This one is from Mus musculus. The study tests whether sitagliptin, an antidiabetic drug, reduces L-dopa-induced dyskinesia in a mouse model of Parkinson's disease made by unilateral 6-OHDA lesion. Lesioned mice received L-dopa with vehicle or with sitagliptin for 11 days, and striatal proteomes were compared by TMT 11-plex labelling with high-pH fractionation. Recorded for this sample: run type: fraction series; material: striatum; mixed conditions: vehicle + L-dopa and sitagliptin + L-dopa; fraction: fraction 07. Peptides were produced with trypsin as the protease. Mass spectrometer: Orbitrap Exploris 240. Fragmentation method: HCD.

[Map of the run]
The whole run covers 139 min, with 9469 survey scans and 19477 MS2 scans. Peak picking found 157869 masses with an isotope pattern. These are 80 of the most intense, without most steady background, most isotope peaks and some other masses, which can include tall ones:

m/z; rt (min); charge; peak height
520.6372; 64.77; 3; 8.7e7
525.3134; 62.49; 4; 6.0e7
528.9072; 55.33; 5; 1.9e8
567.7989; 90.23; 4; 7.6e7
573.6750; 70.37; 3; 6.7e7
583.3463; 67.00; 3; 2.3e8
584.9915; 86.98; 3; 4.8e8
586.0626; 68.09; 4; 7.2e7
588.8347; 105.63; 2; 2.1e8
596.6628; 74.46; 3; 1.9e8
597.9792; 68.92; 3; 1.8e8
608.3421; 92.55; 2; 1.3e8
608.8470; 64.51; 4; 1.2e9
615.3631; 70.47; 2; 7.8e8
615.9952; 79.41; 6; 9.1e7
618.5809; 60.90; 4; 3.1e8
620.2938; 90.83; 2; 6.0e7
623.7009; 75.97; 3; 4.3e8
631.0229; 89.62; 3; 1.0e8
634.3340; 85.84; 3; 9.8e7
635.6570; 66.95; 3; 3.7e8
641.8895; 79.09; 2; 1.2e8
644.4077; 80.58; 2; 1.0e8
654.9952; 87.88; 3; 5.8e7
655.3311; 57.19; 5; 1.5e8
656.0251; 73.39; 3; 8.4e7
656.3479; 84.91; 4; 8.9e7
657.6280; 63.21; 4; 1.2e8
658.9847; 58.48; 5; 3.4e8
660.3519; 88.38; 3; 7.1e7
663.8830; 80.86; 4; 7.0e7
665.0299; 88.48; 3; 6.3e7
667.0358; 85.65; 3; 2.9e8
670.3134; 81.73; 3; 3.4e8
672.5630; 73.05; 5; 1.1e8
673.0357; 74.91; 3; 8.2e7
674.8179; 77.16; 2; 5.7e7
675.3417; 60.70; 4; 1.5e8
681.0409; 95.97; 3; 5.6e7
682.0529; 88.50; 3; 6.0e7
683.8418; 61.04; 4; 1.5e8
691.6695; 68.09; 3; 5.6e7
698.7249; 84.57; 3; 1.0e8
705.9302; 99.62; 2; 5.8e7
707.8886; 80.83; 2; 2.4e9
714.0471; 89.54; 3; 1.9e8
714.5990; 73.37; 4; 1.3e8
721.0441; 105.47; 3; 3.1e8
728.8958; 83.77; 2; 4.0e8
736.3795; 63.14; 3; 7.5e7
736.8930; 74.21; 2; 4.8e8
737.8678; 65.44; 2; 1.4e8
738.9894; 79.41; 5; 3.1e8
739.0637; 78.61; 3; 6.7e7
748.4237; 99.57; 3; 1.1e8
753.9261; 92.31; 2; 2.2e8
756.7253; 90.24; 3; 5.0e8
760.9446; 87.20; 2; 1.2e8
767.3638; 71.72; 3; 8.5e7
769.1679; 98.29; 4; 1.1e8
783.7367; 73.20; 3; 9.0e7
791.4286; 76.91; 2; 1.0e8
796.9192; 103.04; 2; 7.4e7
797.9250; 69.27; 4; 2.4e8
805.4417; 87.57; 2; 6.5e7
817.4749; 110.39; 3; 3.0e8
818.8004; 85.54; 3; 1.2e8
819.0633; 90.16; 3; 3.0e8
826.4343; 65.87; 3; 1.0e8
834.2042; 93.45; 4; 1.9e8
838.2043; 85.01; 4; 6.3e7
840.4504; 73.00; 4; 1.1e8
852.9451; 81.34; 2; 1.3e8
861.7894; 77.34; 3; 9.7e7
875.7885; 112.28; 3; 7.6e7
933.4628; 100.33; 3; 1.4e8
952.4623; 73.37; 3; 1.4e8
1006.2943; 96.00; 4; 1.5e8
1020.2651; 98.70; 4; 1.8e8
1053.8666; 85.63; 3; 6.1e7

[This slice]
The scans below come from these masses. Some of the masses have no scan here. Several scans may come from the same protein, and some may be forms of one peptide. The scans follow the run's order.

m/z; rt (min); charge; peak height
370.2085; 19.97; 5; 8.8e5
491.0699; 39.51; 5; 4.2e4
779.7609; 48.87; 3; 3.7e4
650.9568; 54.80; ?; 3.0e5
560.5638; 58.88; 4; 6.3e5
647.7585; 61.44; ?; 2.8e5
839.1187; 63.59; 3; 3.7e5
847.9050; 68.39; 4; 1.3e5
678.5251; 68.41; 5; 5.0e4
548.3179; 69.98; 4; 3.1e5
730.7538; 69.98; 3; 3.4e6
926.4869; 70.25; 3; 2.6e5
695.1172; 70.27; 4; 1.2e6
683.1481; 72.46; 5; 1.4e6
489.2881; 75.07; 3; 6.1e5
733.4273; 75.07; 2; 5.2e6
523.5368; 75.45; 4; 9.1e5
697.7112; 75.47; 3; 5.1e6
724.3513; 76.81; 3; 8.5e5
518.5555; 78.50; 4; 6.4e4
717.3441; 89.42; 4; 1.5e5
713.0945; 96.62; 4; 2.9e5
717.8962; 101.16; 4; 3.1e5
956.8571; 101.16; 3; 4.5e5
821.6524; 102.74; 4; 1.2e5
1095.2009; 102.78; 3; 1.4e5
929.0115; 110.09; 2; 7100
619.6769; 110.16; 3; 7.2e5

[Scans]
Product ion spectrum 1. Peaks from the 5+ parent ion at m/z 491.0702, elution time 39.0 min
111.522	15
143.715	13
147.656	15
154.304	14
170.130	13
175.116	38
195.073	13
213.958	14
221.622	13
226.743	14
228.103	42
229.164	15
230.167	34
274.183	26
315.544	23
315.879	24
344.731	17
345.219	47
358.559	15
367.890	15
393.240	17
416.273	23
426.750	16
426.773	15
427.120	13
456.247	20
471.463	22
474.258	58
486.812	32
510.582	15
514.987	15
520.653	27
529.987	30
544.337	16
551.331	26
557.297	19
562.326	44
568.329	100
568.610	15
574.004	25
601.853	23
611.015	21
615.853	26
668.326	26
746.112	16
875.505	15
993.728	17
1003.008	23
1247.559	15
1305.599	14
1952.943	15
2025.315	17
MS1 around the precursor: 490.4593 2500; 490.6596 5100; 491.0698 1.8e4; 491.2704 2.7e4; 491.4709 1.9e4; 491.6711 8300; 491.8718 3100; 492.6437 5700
Peptide call: unidentified

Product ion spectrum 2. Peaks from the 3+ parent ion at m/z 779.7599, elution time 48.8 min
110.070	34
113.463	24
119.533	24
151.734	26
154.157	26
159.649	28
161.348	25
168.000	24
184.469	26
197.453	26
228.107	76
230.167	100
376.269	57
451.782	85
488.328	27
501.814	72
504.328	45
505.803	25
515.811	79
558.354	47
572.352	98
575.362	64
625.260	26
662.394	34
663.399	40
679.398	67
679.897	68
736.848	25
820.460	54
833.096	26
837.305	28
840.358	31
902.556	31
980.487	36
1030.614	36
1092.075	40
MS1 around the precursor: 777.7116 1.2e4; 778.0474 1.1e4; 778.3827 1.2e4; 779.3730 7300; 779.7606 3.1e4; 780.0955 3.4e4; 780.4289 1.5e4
Peptide call: [TMT6plex]-LK[TMT6plex]SDGALVDC[Carbamidomethyl]GTSAQK[TMT6plex]
Match probability: 99%
Ions assigned: cleaved tag 230.167, y1 376.269, b4(2+) 451.782, y2 504.328, b6(2+) 515.811, b7(2+) 572.352, y3 575.362, y4 662.394, b9(2+) 679.398, b9(2+) M+1 679.897, y6 820.460, b4 902.556, y7 980.487, b6 1030.614

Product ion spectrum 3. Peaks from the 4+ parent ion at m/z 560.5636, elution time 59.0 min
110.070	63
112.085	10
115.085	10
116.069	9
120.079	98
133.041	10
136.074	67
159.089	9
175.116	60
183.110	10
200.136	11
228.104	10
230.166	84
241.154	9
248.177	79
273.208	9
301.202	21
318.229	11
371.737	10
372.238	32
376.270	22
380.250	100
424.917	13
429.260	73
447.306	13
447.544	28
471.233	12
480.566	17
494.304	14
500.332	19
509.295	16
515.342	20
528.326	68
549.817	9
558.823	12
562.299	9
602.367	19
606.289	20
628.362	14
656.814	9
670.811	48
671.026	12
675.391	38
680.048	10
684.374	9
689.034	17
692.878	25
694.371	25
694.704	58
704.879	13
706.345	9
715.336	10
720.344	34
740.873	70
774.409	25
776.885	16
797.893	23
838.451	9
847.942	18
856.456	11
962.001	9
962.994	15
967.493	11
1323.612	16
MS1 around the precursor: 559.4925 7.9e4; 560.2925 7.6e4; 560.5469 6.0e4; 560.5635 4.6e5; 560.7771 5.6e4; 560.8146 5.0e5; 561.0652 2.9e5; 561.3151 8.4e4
Peptide call: [TMT6plex]-AQVFYERELDNLK[TMT6plex]R
Match probability: 99%
Ions assigned: imm R-NH3 112.085, imm F 120.079, imm Y 136.074, y1 175.116, cleaved tag 230.166, a1 273.208, b1 301.202, y4-NH3(2+) 371.737, y4(2+) 380.250, y8(3+) 424.917, b2 429.260, y6(2+) 494.304, a3 500.332, y2-NH3 515.342, b3 528.326, y7-H2O(2+) 549.817, y7(2+) 558.823, b7(2+) 562.299, y8-NH3(2+) 628.362, b4 675.391, y9-NH3(2+) 692.878, b10(2+) 740.873, y10-NH3(2+) 774.409, b11(2+) 797.893, b5 838.451, y11-NH3(2+) 847.942, y11(2+) 856.456, b6 967.493

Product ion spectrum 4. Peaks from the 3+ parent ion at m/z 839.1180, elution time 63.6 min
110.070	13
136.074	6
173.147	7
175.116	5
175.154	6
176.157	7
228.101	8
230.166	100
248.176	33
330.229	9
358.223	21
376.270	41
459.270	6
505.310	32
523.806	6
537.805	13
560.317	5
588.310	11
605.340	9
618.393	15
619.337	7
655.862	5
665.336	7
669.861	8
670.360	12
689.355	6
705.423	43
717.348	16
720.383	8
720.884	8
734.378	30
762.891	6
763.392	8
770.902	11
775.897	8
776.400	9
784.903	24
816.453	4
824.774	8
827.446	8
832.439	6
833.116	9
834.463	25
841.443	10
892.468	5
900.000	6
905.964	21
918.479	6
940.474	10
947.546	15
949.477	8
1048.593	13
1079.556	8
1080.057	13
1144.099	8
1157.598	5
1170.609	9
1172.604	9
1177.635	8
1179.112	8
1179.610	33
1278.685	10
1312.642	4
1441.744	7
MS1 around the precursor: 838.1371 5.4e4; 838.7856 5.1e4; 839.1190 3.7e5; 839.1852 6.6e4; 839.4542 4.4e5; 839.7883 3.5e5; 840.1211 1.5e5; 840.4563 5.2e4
Peptide call: [TMT6plex]-QTEEK[TMT6plex]YTETLESIEK[TMT6plex]
Match probability: 99%
Ions assigned: imm Y 136.074, cleaved tag 230.166, a1 330.229, b1 358.223, y1 376.270, b2 459.270, y2 505.310, b5(2+) 537.805, a3 560.317, b3 588.310, y3 618.393, b6(2+) 619.337, b7(2+) 669.861, b7(2+) M+1 670.360, a4 689.355, y4 705.423, b4 717.348, b8(2+) 734.378, b9-H2O(2+) 775.897, b9-H2O(2+) M+1 776.400, b9(2+) 784.903, y5-H2O 816.453, b10-H2O(2+) 832.439, parent-H2O(3+) 833.116, y5 834.463, b10(2+) 841.443, y11(2+) 900.000, b11(2+) 905.964, b12-H2O(2+) 940.474, y6 947.546, b12(2+) 949.477, y7 1048.593, y14(2+) 1079.556, y14(2+) M+1 1080.057, y8 1177.635, y9 1278.685, y10 1441.744

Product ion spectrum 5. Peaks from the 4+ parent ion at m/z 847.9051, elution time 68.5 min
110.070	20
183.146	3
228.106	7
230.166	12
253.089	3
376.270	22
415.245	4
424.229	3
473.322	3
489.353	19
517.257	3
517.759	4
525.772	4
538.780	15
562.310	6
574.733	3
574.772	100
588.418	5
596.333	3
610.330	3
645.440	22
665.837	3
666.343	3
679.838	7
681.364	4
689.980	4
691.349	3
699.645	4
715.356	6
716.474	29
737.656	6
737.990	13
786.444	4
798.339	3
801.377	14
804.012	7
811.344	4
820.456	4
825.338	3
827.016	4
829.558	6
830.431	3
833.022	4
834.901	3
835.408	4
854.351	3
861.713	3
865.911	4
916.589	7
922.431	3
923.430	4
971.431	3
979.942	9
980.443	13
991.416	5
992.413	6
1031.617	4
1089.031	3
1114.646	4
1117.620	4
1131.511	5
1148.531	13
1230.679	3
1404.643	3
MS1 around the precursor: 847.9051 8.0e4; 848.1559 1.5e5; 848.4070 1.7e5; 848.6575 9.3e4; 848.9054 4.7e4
Peptide call: [TMT6plex]-NAFERGEDPLAGDQNDHDM[Oxidation]DSIAGVLK[TMT6plex]
Match probability: 99%
Ions assigned: imm H 110.070, cleaved tag 230.166, int DH 253.089, y1 376.270, b2 415.245, b5(2+) 424.229, y2 489.353, b7(2+) 517.257, b7(2+) M+1 517.759, b3 562.310, b8(2+) 574.772, y3 588.418, y4 645.440, b10(2+) 679.838, b4 691.349, b11(2+) 715.356, y5 716.474, b18(3+) 737.656, b18(3+) M+1 737.990, b13(2+) 801.377, y6 829.558, b5-NH3 830.431, y7 916.589, b15(2+) 922.431, b16-NH3(2+) 971.431, b16(2+) 979.942, b16(2+) M+1 980.443, y8 1031.617, y9-CH4SO 1114.646, b8-NH3 1131.511, b8 1148.531

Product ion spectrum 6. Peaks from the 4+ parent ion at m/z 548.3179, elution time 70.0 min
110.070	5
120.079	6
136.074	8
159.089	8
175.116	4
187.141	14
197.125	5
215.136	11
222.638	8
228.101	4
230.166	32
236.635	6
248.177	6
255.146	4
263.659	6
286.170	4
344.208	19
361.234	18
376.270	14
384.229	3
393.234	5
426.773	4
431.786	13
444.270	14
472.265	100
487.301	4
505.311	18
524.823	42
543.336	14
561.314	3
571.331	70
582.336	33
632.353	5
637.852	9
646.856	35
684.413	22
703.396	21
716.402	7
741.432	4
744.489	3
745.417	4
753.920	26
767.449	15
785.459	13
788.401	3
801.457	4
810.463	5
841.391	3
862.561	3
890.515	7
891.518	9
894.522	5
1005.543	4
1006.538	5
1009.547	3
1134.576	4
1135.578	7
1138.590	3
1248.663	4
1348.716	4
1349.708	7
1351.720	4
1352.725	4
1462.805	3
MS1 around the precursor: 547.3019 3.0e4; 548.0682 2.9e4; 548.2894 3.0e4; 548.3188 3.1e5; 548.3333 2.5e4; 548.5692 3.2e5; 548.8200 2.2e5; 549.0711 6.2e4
Peptide call: [TMT6plex]-NQVLTLEDWK[TMT6plex]EK[TMT6plex]
Match probability: 99%
Ions assigned: imm W 159.089, int LT-CO 187.141, int LT-H2O 197.125, int LT 215.136, cleaved tag 230.166, b1 344.208, y1 376.270, y3(2+) 431.786, a2 444.270, b2 472.265, y2-H2O 487.301, y2 505.311, y4(2+) 524.823, a3 543.336, b3 571.331, y5(2+) 582.336, y6-H2O(2+) 637.852, y6(2+) 646.856, b4 684.413, y7(2+) 703.396, y8(2+) 753.920, b5-H2O 767.449, b5 785.459, int EDWK[TMT6plex] 788.401, y9-H2O(2+) 801.457, y9(2+) 810.463, y3 862.561

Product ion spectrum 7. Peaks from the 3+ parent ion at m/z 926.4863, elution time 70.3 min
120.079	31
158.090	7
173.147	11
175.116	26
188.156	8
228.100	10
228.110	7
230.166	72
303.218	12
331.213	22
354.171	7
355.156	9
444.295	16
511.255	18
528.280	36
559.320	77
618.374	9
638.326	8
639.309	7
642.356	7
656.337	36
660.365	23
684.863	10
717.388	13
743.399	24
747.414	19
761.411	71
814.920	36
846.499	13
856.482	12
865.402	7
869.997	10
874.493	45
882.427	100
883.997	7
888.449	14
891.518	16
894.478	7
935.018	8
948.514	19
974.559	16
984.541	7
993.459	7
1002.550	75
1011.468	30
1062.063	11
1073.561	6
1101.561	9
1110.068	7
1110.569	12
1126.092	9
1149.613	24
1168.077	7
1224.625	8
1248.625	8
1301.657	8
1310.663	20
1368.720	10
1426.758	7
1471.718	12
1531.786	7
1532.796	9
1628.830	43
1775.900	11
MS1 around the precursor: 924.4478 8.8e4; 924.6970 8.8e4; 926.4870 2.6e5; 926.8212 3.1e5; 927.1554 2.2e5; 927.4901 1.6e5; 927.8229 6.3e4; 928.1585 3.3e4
Peptide call: [TMT6plex]-TLDTTLQFPYK[TMT6plex]EPEQPAGQR
Match probability: 99%
Ions assigned: imm F 120.079, y1-NH3 158.090, y1 175.116, cleaved tag 230.166, a1 303.218, b1 331.213, int QPAG 354.171, int PEQ 355.156, b2 444.295, y5-NH3 511.255, y5 528.280, b3 559.320, int PYK[TMT6plex] 618.374, y6-NH3 639.309, b4-H2O 642.356, y6 656.337, b4 660.365, y10(2+) 684.863, b5-H2O 743.399, int PYK[TMT6plex]E 747.414, b5 761.411, y12(2+) 814.920, a6 846.499, b6-H2O 856.482, y8-NH3 865.402, b6 874.493, y8 882.427, b11(2+) 883.997, y13(2+) 888.449, b12(2+) 948.514, a7 974.559, b7-H2O 984.541, y9-H2O 993.459, b7 1002.550, y9 1011.468, y17-NH3(2+) 1101.561, y17(2+) 1110.068, y17(2+) M+1 1110.569, b8 1149.613, y10 1368.720, y11 1531.786, y11 M+1 1532.796, y12 1628.830, y13 1775.900

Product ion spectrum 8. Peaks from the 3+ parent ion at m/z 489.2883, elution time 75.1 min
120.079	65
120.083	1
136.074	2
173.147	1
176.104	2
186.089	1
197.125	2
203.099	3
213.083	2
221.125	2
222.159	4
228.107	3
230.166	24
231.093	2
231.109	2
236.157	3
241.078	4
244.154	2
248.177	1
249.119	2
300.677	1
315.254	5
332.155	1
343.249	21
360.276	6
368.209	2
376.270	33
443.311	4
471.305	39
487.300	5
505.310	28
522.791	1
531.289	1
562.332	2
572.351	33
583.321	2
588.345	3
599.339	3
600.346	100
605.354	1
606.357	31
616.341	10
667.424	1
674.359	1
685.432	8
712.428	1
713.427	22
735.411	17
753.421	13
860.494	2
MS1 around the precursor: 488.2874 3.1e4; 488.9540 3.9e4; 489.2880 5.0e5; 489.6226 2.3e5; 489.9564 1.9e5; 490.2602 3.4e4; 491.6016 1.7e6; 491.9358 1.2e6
Peptide call: [TMT6plex]-LQEIFTEK[TMT6plex]
Match probability: 99%
Ions assigned: imm F 120.079, int TE-CO 203.099, int TE-H2O 213.083, int FT-CO 221.125, cleaved tag 230.166, int TE 231.093, int FT-H2O 231.109, y2-H2O(2+) 244.154, int FT 249.119, a1 315.254, b1 343.249, y4-H2O(2+) 368.209, y1 376.270, a2 443.311, b2 471.305, y2-H2O 487.300, y2 505.310, a3 572.351, b3-NH3 583.321, y3-H2O 588.345, b3 600.346, y3 606.357, a4 685.432, b4 713.427, y4-H2O 735.411, y4 753.421, b5 860.494

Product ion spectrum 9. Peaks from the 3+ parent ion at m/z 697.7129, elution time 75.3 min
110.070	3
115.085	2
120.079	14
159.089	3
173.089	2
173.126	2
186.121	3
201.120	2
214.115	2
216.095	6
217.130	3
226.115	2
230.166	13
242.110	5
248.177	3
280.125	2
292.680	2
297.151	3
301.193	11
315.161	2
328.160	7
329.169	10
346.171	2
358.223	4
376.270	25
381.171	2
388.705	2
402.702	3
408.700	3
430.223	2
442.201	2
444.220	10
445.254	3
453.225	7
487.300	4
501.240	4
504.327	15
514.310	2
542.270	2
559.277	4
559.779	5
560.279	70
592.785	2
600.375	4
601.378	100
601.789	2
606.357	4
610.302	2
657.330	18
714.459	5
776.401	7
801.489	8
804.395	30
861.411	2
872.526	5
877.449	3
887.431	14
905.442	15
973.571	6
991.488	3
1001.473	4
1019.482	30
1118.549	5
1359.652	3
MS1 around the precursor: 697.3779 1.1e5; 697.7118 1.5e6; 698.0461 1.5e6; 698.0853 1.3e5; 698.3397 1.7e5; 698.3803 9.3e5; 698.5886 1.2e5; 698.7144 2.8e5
Peptide call: [TMT6plex]-QSDPFTNVTASLPQK[TMT6plex]
Match probability: 99%
Ions assigned: imm F 120.079, int TA 173.089, int VT-CO 173.126, int NV-CO 186.121, int VT 201.120, int NV 214.115, int TN 216.095, int PQ 226.115, cleaved tag 230.166, y3-NH3(2+) 292.680, int TNV-H2O 297.151, y3(2+) 301.193, int TNV 315.161, int PFT-H2O 328.160, int PFT 346.171, b1 358.223, y1 376.270, b2 445.254, y2-NH3 487.300, y2 504.327, b3-H2O 542.270, int PFTNV 559.277, b3 560.279, y3 601.378, b4 657.330, y4 714.459, a5 776.401, y5 801.489, b5 804.395, y6 872.526, a6 877.449, b6-H2O 887.431, b6 905.442, y7 973.571, a7 991.488, b7-H2O 1001.473, b7 1019.482, b8 1118.549, b11-H2O 1359.652

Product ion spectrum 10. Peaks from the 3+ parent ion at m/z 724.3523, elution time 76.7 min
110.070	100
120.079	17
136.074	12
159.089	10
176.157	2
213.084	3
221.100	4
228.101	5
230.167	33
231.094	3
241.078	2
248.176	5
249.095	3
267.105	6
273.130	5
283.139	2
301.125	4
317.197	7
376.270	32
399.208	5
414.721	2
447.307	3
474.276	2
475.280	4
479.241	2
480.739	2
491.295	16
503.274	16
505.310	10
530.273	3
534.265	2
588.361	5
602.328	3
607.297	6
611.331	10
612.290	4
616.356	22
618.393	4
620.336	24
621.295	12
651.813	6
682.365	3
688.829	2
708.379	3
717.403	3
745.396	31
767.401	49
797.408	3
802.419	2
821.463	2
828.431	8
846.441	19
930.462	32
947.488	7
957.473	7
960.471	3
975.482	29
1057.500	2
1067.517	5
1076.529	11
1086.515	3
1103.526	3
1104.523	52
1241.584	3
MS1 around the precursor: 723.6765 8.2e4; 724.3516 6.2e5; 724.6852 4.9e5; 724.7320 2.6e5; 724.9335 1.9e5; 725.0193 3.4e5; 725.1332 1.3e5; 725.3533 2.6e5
Peptide call: [TMT6plex]-SWIETEEHYFEDK[TMT6plex]
Match probability: 99%
Ions assigned: imm H 110.070, imm F 120.079, imm Y 136.074, imm W 159.089, int ET-H2O 213.084, cleaved tag 230.167, int ET 231.094, int EH-H2O 249.095, int EH 267.105, int HY-CO 273.130, int HY 301.125, b1 317.197, y1 376.270, a2 475.280, y2 491.295, b2 503.274, y6(2+) 534.265, a3 588.361, y3-H2O 602.328, b8-H2O(2+) 612.290, b3 616.356, y3 620.336, b8(2+) 621.295, a4 717.403, b4 745.396, y4 767.401, b5-H2O 828.431, b5 846.441, y5 930.462, a6 947.488, b6-H2O 957.473, b6 975.482, y6 1067.517, a7 1076.529, b7-H2O 1086.515, b7 1104.523, b8 1241.584

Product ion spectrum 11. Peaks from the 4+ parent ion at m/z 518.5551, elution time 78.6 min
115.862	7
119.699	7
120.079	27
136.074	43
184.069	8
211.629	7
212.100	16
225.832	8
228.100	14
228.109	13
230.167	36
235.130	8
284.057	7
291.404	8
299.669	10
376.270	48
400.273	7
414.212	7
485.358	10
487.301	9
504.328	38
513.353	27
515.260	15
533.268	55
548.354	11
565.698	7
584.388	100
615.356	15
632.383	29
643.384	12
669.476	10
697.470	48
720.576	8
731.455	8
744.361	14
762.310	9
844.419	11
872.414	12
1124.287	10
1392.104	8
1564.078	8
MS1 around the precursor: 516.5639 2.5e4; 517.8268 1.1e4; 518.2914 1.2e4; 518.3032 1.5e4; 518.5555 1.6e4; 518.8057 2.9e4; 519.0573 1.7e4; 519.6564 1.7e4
Peptide call: [TMT6plex]-LGIAILNGGNSTVQQK[TMT6plex]
Match probability: 99%
Ions assigned: cleaved tag 230.167, y1 376.270, b2 400.273, a3 485.358, y2-NH3 487.301, y2 504.328, b3 513.353, b4 584.388, y3-NH3 615.356, y3 632.383, a5 669.476, b5 697.470, y4 731.455

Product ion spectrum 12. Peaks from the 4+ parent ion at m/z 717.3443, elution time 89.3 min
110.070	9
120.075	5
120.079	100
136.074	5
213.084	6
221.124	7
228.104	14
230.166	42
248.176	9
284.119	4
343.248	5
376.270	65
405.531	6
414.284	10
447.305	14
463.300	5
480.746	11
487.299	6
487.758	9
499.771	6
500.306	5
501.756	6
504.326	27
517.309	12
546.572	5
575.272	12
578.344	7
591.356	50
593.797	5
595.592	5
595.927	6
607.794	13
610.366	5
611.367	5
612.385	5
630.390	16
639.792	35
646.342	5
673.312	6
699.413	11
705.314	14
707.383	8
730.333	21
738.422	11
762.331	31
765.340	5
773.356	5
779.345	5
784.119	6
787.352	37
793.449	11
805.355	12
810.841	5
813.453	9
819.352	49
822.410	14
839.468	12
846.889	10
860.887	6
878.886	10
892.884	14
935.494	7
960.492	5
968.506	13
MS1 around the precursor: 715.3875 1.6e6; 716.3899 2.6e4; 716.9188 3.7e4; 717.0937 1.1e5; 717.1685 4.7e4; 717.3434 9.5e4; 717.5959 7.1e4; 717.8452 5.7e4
Peptide call: [TMT6plex]-NRPEEFM[Oxidation]EMNNFIETFSQK[TMT6plex] with an M+1 precursor
Match probability: 99%
Ions assigned: imm F 120.079, cleaved tag 230.166, y1 376.270, y2-NH3 487.299, b2 500.306, b6(2+) 501.756, y2 504.326, b7(2+) 575.272, y3 591.356, b8(2+) 639.792, b9(2+) 705.314, y4 738.422, b10(2+) 762.331, b11-NH3(2+) 810.841, b11(2+) 819.352, y5 839.468, b12(2+) 892.884, y6 968.506

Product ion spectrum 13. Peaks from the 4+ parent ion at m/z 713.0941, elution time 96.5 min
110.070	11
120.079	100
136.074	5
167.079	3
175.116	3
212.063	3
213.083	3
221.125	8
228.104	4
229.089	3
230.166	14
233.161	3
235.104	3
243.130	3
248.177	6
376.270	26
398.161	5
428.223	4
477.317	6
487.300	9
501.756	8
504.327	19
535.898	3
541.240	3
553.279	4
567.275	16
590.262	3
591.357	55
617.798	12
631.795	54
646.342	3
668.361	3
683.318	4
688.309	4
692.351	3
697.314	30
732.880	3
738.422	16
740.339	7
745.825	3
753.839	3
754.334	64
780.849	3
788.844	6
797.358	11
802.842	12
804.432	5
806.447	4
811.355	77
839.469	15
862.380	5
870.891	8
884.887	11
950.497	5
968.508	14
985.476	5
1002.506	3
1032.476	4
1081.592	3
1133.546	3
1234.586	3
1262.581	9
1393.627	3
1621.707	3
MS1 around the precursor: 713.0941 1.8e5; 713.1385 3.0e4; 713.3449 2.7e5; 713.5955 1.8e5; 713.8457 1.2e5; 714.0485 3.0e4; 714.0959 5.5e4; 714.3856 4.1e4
Peptide call: [TMT6plex]-NRPEEFMEMNNFIETFSQK[TMT6plex]
Match probability: 99%
Ions assigned: imm F 120.079, int NN 229.089, cleaved tag 230.166, int FS 235.104, int IE 243.130, y1 376.270, b5(2+) 428.223, y2-NH3 487.300, b6(2+) 501.756, y2 504.327, b7(2+) 567.275, y3 591.357, b8(2+) 631.795, b9-H2O(2+) 688.309, b9(2+) 697.314, y4 738.422, b10-NH3(2+) 745.825, b10(2+) 754.334, b11-NH3(2+) 802.842, b11(2+) 811.355, y5 839.469, b12(2+) 884.887, y6-H2O 950.497, y6 968.508, b6-NH3 985.476, b6 1002.506, y7 1081.592, b7 1133.546, a8 1234.586, b8 1262.581, b9 1393.627, b11 1621.707

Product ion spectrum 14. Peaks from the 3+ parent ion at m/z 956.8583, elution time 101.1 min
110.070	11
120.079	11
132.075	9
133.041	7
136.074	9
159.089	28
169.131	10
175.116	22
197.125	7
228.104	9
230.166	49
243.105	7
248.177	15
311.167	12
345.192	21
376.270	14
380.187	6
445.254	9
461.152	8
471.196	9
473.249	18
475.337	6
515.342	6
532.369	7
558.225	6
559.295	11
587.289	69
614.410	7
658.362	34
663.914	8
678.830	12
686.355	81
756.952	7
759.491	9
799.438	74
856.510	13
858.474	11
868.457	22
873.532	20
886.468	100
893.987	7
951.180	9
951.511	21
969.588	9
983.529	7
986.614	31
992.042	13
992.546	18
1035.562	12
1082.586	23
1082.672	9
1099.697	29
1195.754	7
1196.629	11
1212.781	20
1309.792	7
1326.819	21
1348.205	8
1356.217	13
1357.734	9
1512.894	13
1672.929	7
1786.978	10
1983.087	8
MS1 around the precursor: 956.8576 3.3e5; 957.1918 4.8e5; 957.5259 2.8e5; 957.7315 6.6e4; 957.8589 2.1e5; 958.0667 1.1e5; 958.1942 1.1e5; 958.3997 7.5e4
Peptide call: [TMT6plex]-DQNVLSPVNC[Carbamidomethyl]WNLLLNQVK[TMT6plex]R
Match probability: 99%
Ions assigned: imm C(cam) 133.041, imm W 159.089, int PV-CO 169.131, y1 175.116, int PV 197.125, cleaved tag 230.166, int QN 243.105, int PVN 311.167, b1 345.192, a2 445.254, int NC[Carbamidomethyl]W 461.152, int PVNC[Carbamidomethyl] 471.196, b2 473.249, y2-NH3 515.342, y2 532.369, a3 559.295, b3 587.289, y3-NH3 614.410, a4 658.362, y9(2+) 663.914, b4 686.355, y10(2+) 756.952, y4 759.491, b5 799.438, y5-NH3 856.510, a6 858.474, b6-H2O 868.457, y5 873.532, b6 886.468, y12(2+) 893.987, parent-NH3(3+) 951.180, parent-NH3(3+) M+1 951.511, y6-NH3 969.588, b7 983.529, y6 986.614, y14(2+) 992.042, y14(2+) M+1 992.546, y15(2+) 1035.562, b8 1082.586, y7-NH3 1082.672, y7 1099.697, y8-NH3 1195.754, b9 1196.629, y8 1212.781, y9-NH3 1309.792, y9 1326.819, y10 1512.894, y11 1672.929, y12 1786.978, y14 1983.087

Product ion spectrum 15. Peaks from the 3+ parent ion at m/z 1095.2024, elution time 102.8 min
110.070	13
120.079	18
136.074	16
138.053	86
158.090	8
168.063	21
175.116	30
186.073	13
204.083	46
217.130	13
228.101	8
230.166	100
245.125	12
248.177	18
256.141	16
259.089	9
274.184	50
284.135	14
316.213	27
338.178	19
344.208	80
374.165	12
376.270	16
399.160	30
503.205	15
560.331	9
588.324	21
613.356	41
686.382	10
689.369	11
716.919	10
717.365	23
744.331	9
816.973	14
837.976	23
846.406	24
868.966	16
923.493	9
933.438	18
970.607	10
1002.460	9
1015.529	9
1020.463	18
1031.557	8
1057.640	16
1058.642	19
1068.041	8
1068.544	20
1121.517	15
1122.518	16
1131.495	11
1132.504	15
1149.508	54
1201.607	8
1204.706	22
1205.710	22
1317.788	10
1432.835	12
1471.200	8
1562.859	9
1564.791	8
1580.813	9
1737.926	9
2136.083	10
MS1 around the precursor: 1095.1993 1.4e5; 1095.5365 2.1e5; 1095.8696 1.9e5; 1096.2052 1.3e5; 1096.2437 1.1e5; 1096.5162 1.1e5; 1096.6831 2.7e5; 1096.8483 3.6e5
Peptide call: [TMT6plex]-NPFEESSEPWDSSMNLFSK[TMT6plex]PIEVR
Match probability: 99%
Ions assigned: imm F 120.079, y1-NH3 158.090, y1 175.116, int PF-CO 217.130, cleaved tag 230.166, int PF 245.125, int PW-CO 256.141, int EE 259.089, y2 274.184, int PW 284.135, a1 316.213, b1 344.208, int PFE 374.165, int PWD 399.160, int PFEE 503.205, a3 560.331, b3 588.324, y5 613.356, a4 689.369, b4 717.365, b5 846.406, y13(2+) 868.966, b6 933.438, y6 970.607, b7-H2O 1002.460, b7 1020.463, y7 1057.640, y7 M+1 1058.642, y16(2+) 1068.041, a8 1121.517, a8 M+1 1122.518, b8-H2O 1131.495, b8-H2O M+1 1132.504, b8 1149.508, y8 1204.706, y8 M+1 1205.710, y9 1317.788, y11 1562.859

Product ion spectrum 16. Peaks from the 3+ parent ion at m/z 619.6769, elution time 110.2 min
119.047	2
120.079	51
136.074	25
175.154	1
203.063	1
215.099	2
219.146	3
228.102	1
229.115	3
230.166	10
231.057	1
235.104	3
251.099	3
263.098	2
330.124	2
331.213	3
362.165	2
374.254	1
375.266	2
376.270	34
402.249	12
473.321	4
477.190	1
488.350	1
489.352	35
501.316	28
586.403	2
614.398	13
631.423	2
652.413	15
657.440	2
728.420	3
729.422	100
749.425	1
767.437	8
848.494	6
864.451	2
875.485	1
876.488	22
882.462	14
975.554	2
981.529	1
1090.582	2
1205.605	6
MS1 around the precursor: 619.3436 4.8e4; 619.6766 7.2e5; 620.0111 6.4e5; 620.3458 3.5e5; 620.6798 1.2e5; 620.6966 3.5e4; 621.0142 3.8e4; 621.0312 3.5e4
Peptide call: [TMT6plex]-TAVLDFVDDYLK[TMT6plex]
Match probability: 99%
Ions assigned: imm F 120.079, imm Y 136.074, int DD-CO 203.063, int VD 215.099, int LD 229.115, cleaved tag 230.166, int DD 231.057, int DF-CO 235.104, int DF 263.098, int VDD 330.124, b1 331.213, int DFV 362.165, a2 374.254, y1 376.270, b2 402.249, a3 473.321, int DFVD 477.190, y2 489.352, b3 501.316, a4 586.403, b4 614.398, y3 652.413, b5 729.422, y4-H2O 749.425, y4 767.437, a6 848.494, y5-H2O 864.451, b6 876.488, y5 882.462, b7 975.554, y6 981.529, b8 1090.582, b9 1205.605

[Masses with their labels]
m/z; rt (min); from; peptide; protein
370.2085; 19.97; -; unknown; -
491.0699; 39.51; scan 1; unknown; -
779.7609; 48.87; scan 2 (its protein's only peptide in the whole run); [TMT6plex]-LK[TMT6plex]SDGALVDC[Carbamidomethyl]GTSAQK[TMT6plex]; Spr (rests on one peptide)
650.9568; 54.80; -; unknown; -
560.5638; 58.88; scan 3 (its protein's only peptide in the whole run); [TMT6plex]-AQVFYERELDNLK[TMT6plex]R; Fam184a (rests on one peptide)
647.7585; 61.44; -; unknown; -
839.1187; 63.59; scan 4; [TMT6plex]-QTEEK[TMT6plex]YTETLESIEK[TMT6plex]; Vav3
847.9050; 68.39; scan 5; [TMT6plex]-NAFERGEDPLAGDQNDHDM[Oxidation]DSIAGVLK[TMT6plex]; Srgap2
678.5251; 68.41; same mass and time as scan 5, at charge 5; [TMT6plex]-NAFERGEDPLAGDQNDHDM[Oxidation]DSIAGVLK[TMT6plex]; Srgap2
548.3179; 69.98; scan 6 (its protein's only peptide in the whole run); [TMT6plex]-NQVLTLEDWK[TMT6plex]EK[TMT6plex]; Tpmt (rests on one peptide)
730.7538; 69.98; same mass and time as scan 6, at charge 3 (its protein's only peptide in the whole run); [TMT6plex]-NQVLTLEDWK[TMT6plex]EK[TMT6plex]; Tpmt (rests on one peptide)
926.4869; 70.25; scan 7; [TMT6plex]-TLDTTLQFPYK[TMT6plex]EPEQPAGQR; Vav3
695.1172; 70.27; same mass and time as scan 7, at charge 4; [TMT6plex]-TLDTTLQFPYK[TMT6plex]EPEQPAGQR; Vav3
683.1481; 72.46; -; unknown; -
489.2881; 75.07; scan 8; [TMT6plex]-LQEIFTEK[TMT6plex]; Stx18
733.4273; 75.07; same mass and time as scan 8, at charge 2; [TMT6plex]-LQEIFTEK[TMT6plex]; Stx18
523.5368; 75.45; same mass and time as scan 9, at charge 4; [TMT6plex]-QSDPFTNVTASLPQK[TMT6plex]; Rab11fip2
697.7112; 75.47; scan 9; [TMT6plex]-QSDPFTNVTASLPQK[TMT6plex]; Rab11fip2
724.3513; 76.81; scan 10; [TMT6plex]-SWIETEEHYFEDK[TMT6plex]; Ryr2
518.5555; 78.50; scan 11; [TMT6plex]-LGIAILNGGNSTVQQK[TMT6plex]; Ryr2
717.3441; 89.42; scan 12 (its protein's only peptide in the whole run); [TMT6plex]-NRPEEFM[Oxidation]EMNNFIETFSQK[TMT6plex] with an M+1 precursor; Snx7 (rests on one peptide)
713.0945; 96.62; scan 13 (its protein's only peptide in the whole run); [TMT6plex]-NRPEEFMEMNNFIETFSQK[TMT6plex]; Snx7 (rests on one peptide)
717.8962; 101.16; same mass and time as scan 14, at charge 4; [TMT6plex]-DQNVLSPVNC[Carbamidomethyl]WNLLLNQVK[TMT6plex]R; Srgap2
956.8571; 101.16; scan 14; [TMT6plex]-DQNVLSPVNC[Carbamidomethyl]WNLLLNQVK[TMT6plex]R; Srgap2
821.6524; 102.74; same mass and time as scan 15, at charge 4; [TMT6plex]-NPFEESSEPWDSSMNLFSK[TMT6plex]PIEVR; Rab11fip2
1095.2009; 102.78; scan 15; [TMT6plex]-NPFEESSEPWDSSMNLFSK[TMT6plex]PIEVR; Rab11fip2
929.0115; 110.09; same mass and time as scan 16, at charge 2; [TMT6plex]-TAVLDFVDDYLK[TMT6plex]; Stx18
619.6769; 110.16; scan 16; [TMT6plex]-TAVLDFVDDYLK[TMT6plex]; Stx18

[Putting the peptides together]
- Scans 4 and 7: 2 peptides of Guanine nucleotide exchange factor VAV3 (Vav3, Q9R0C8). These scans cover residues 202-216 and 757-776 of its 847 residues.
- Scans 5 and 14: 2 peptides of SLIT-ROBO Rho GTPase-activating protein 2 (Srgap2, Q91Z67). These scans cover residues 89-108 and 540-566 of its 1071 residues.
- Scans 8 and 16: 2 peptides of Syntaxin-18 (Stx18, Q8VDS8). These scans cover residues 132-143 and 265-272 of its 334 residues.
- Scans 9 and 15: 2 peptides of Rab11 family-interacting protein 2 (Rab11fip2, G3XA57). These scans cover residues 300-314 and 323-346 of its 512 residues.
- Scans 10 and 11: 2 peptides of Ryanodine receptor 2 (Ryr2, E9Q401). These scans cover residues 3626-3638 and 3760-3775 of its 4966 residues.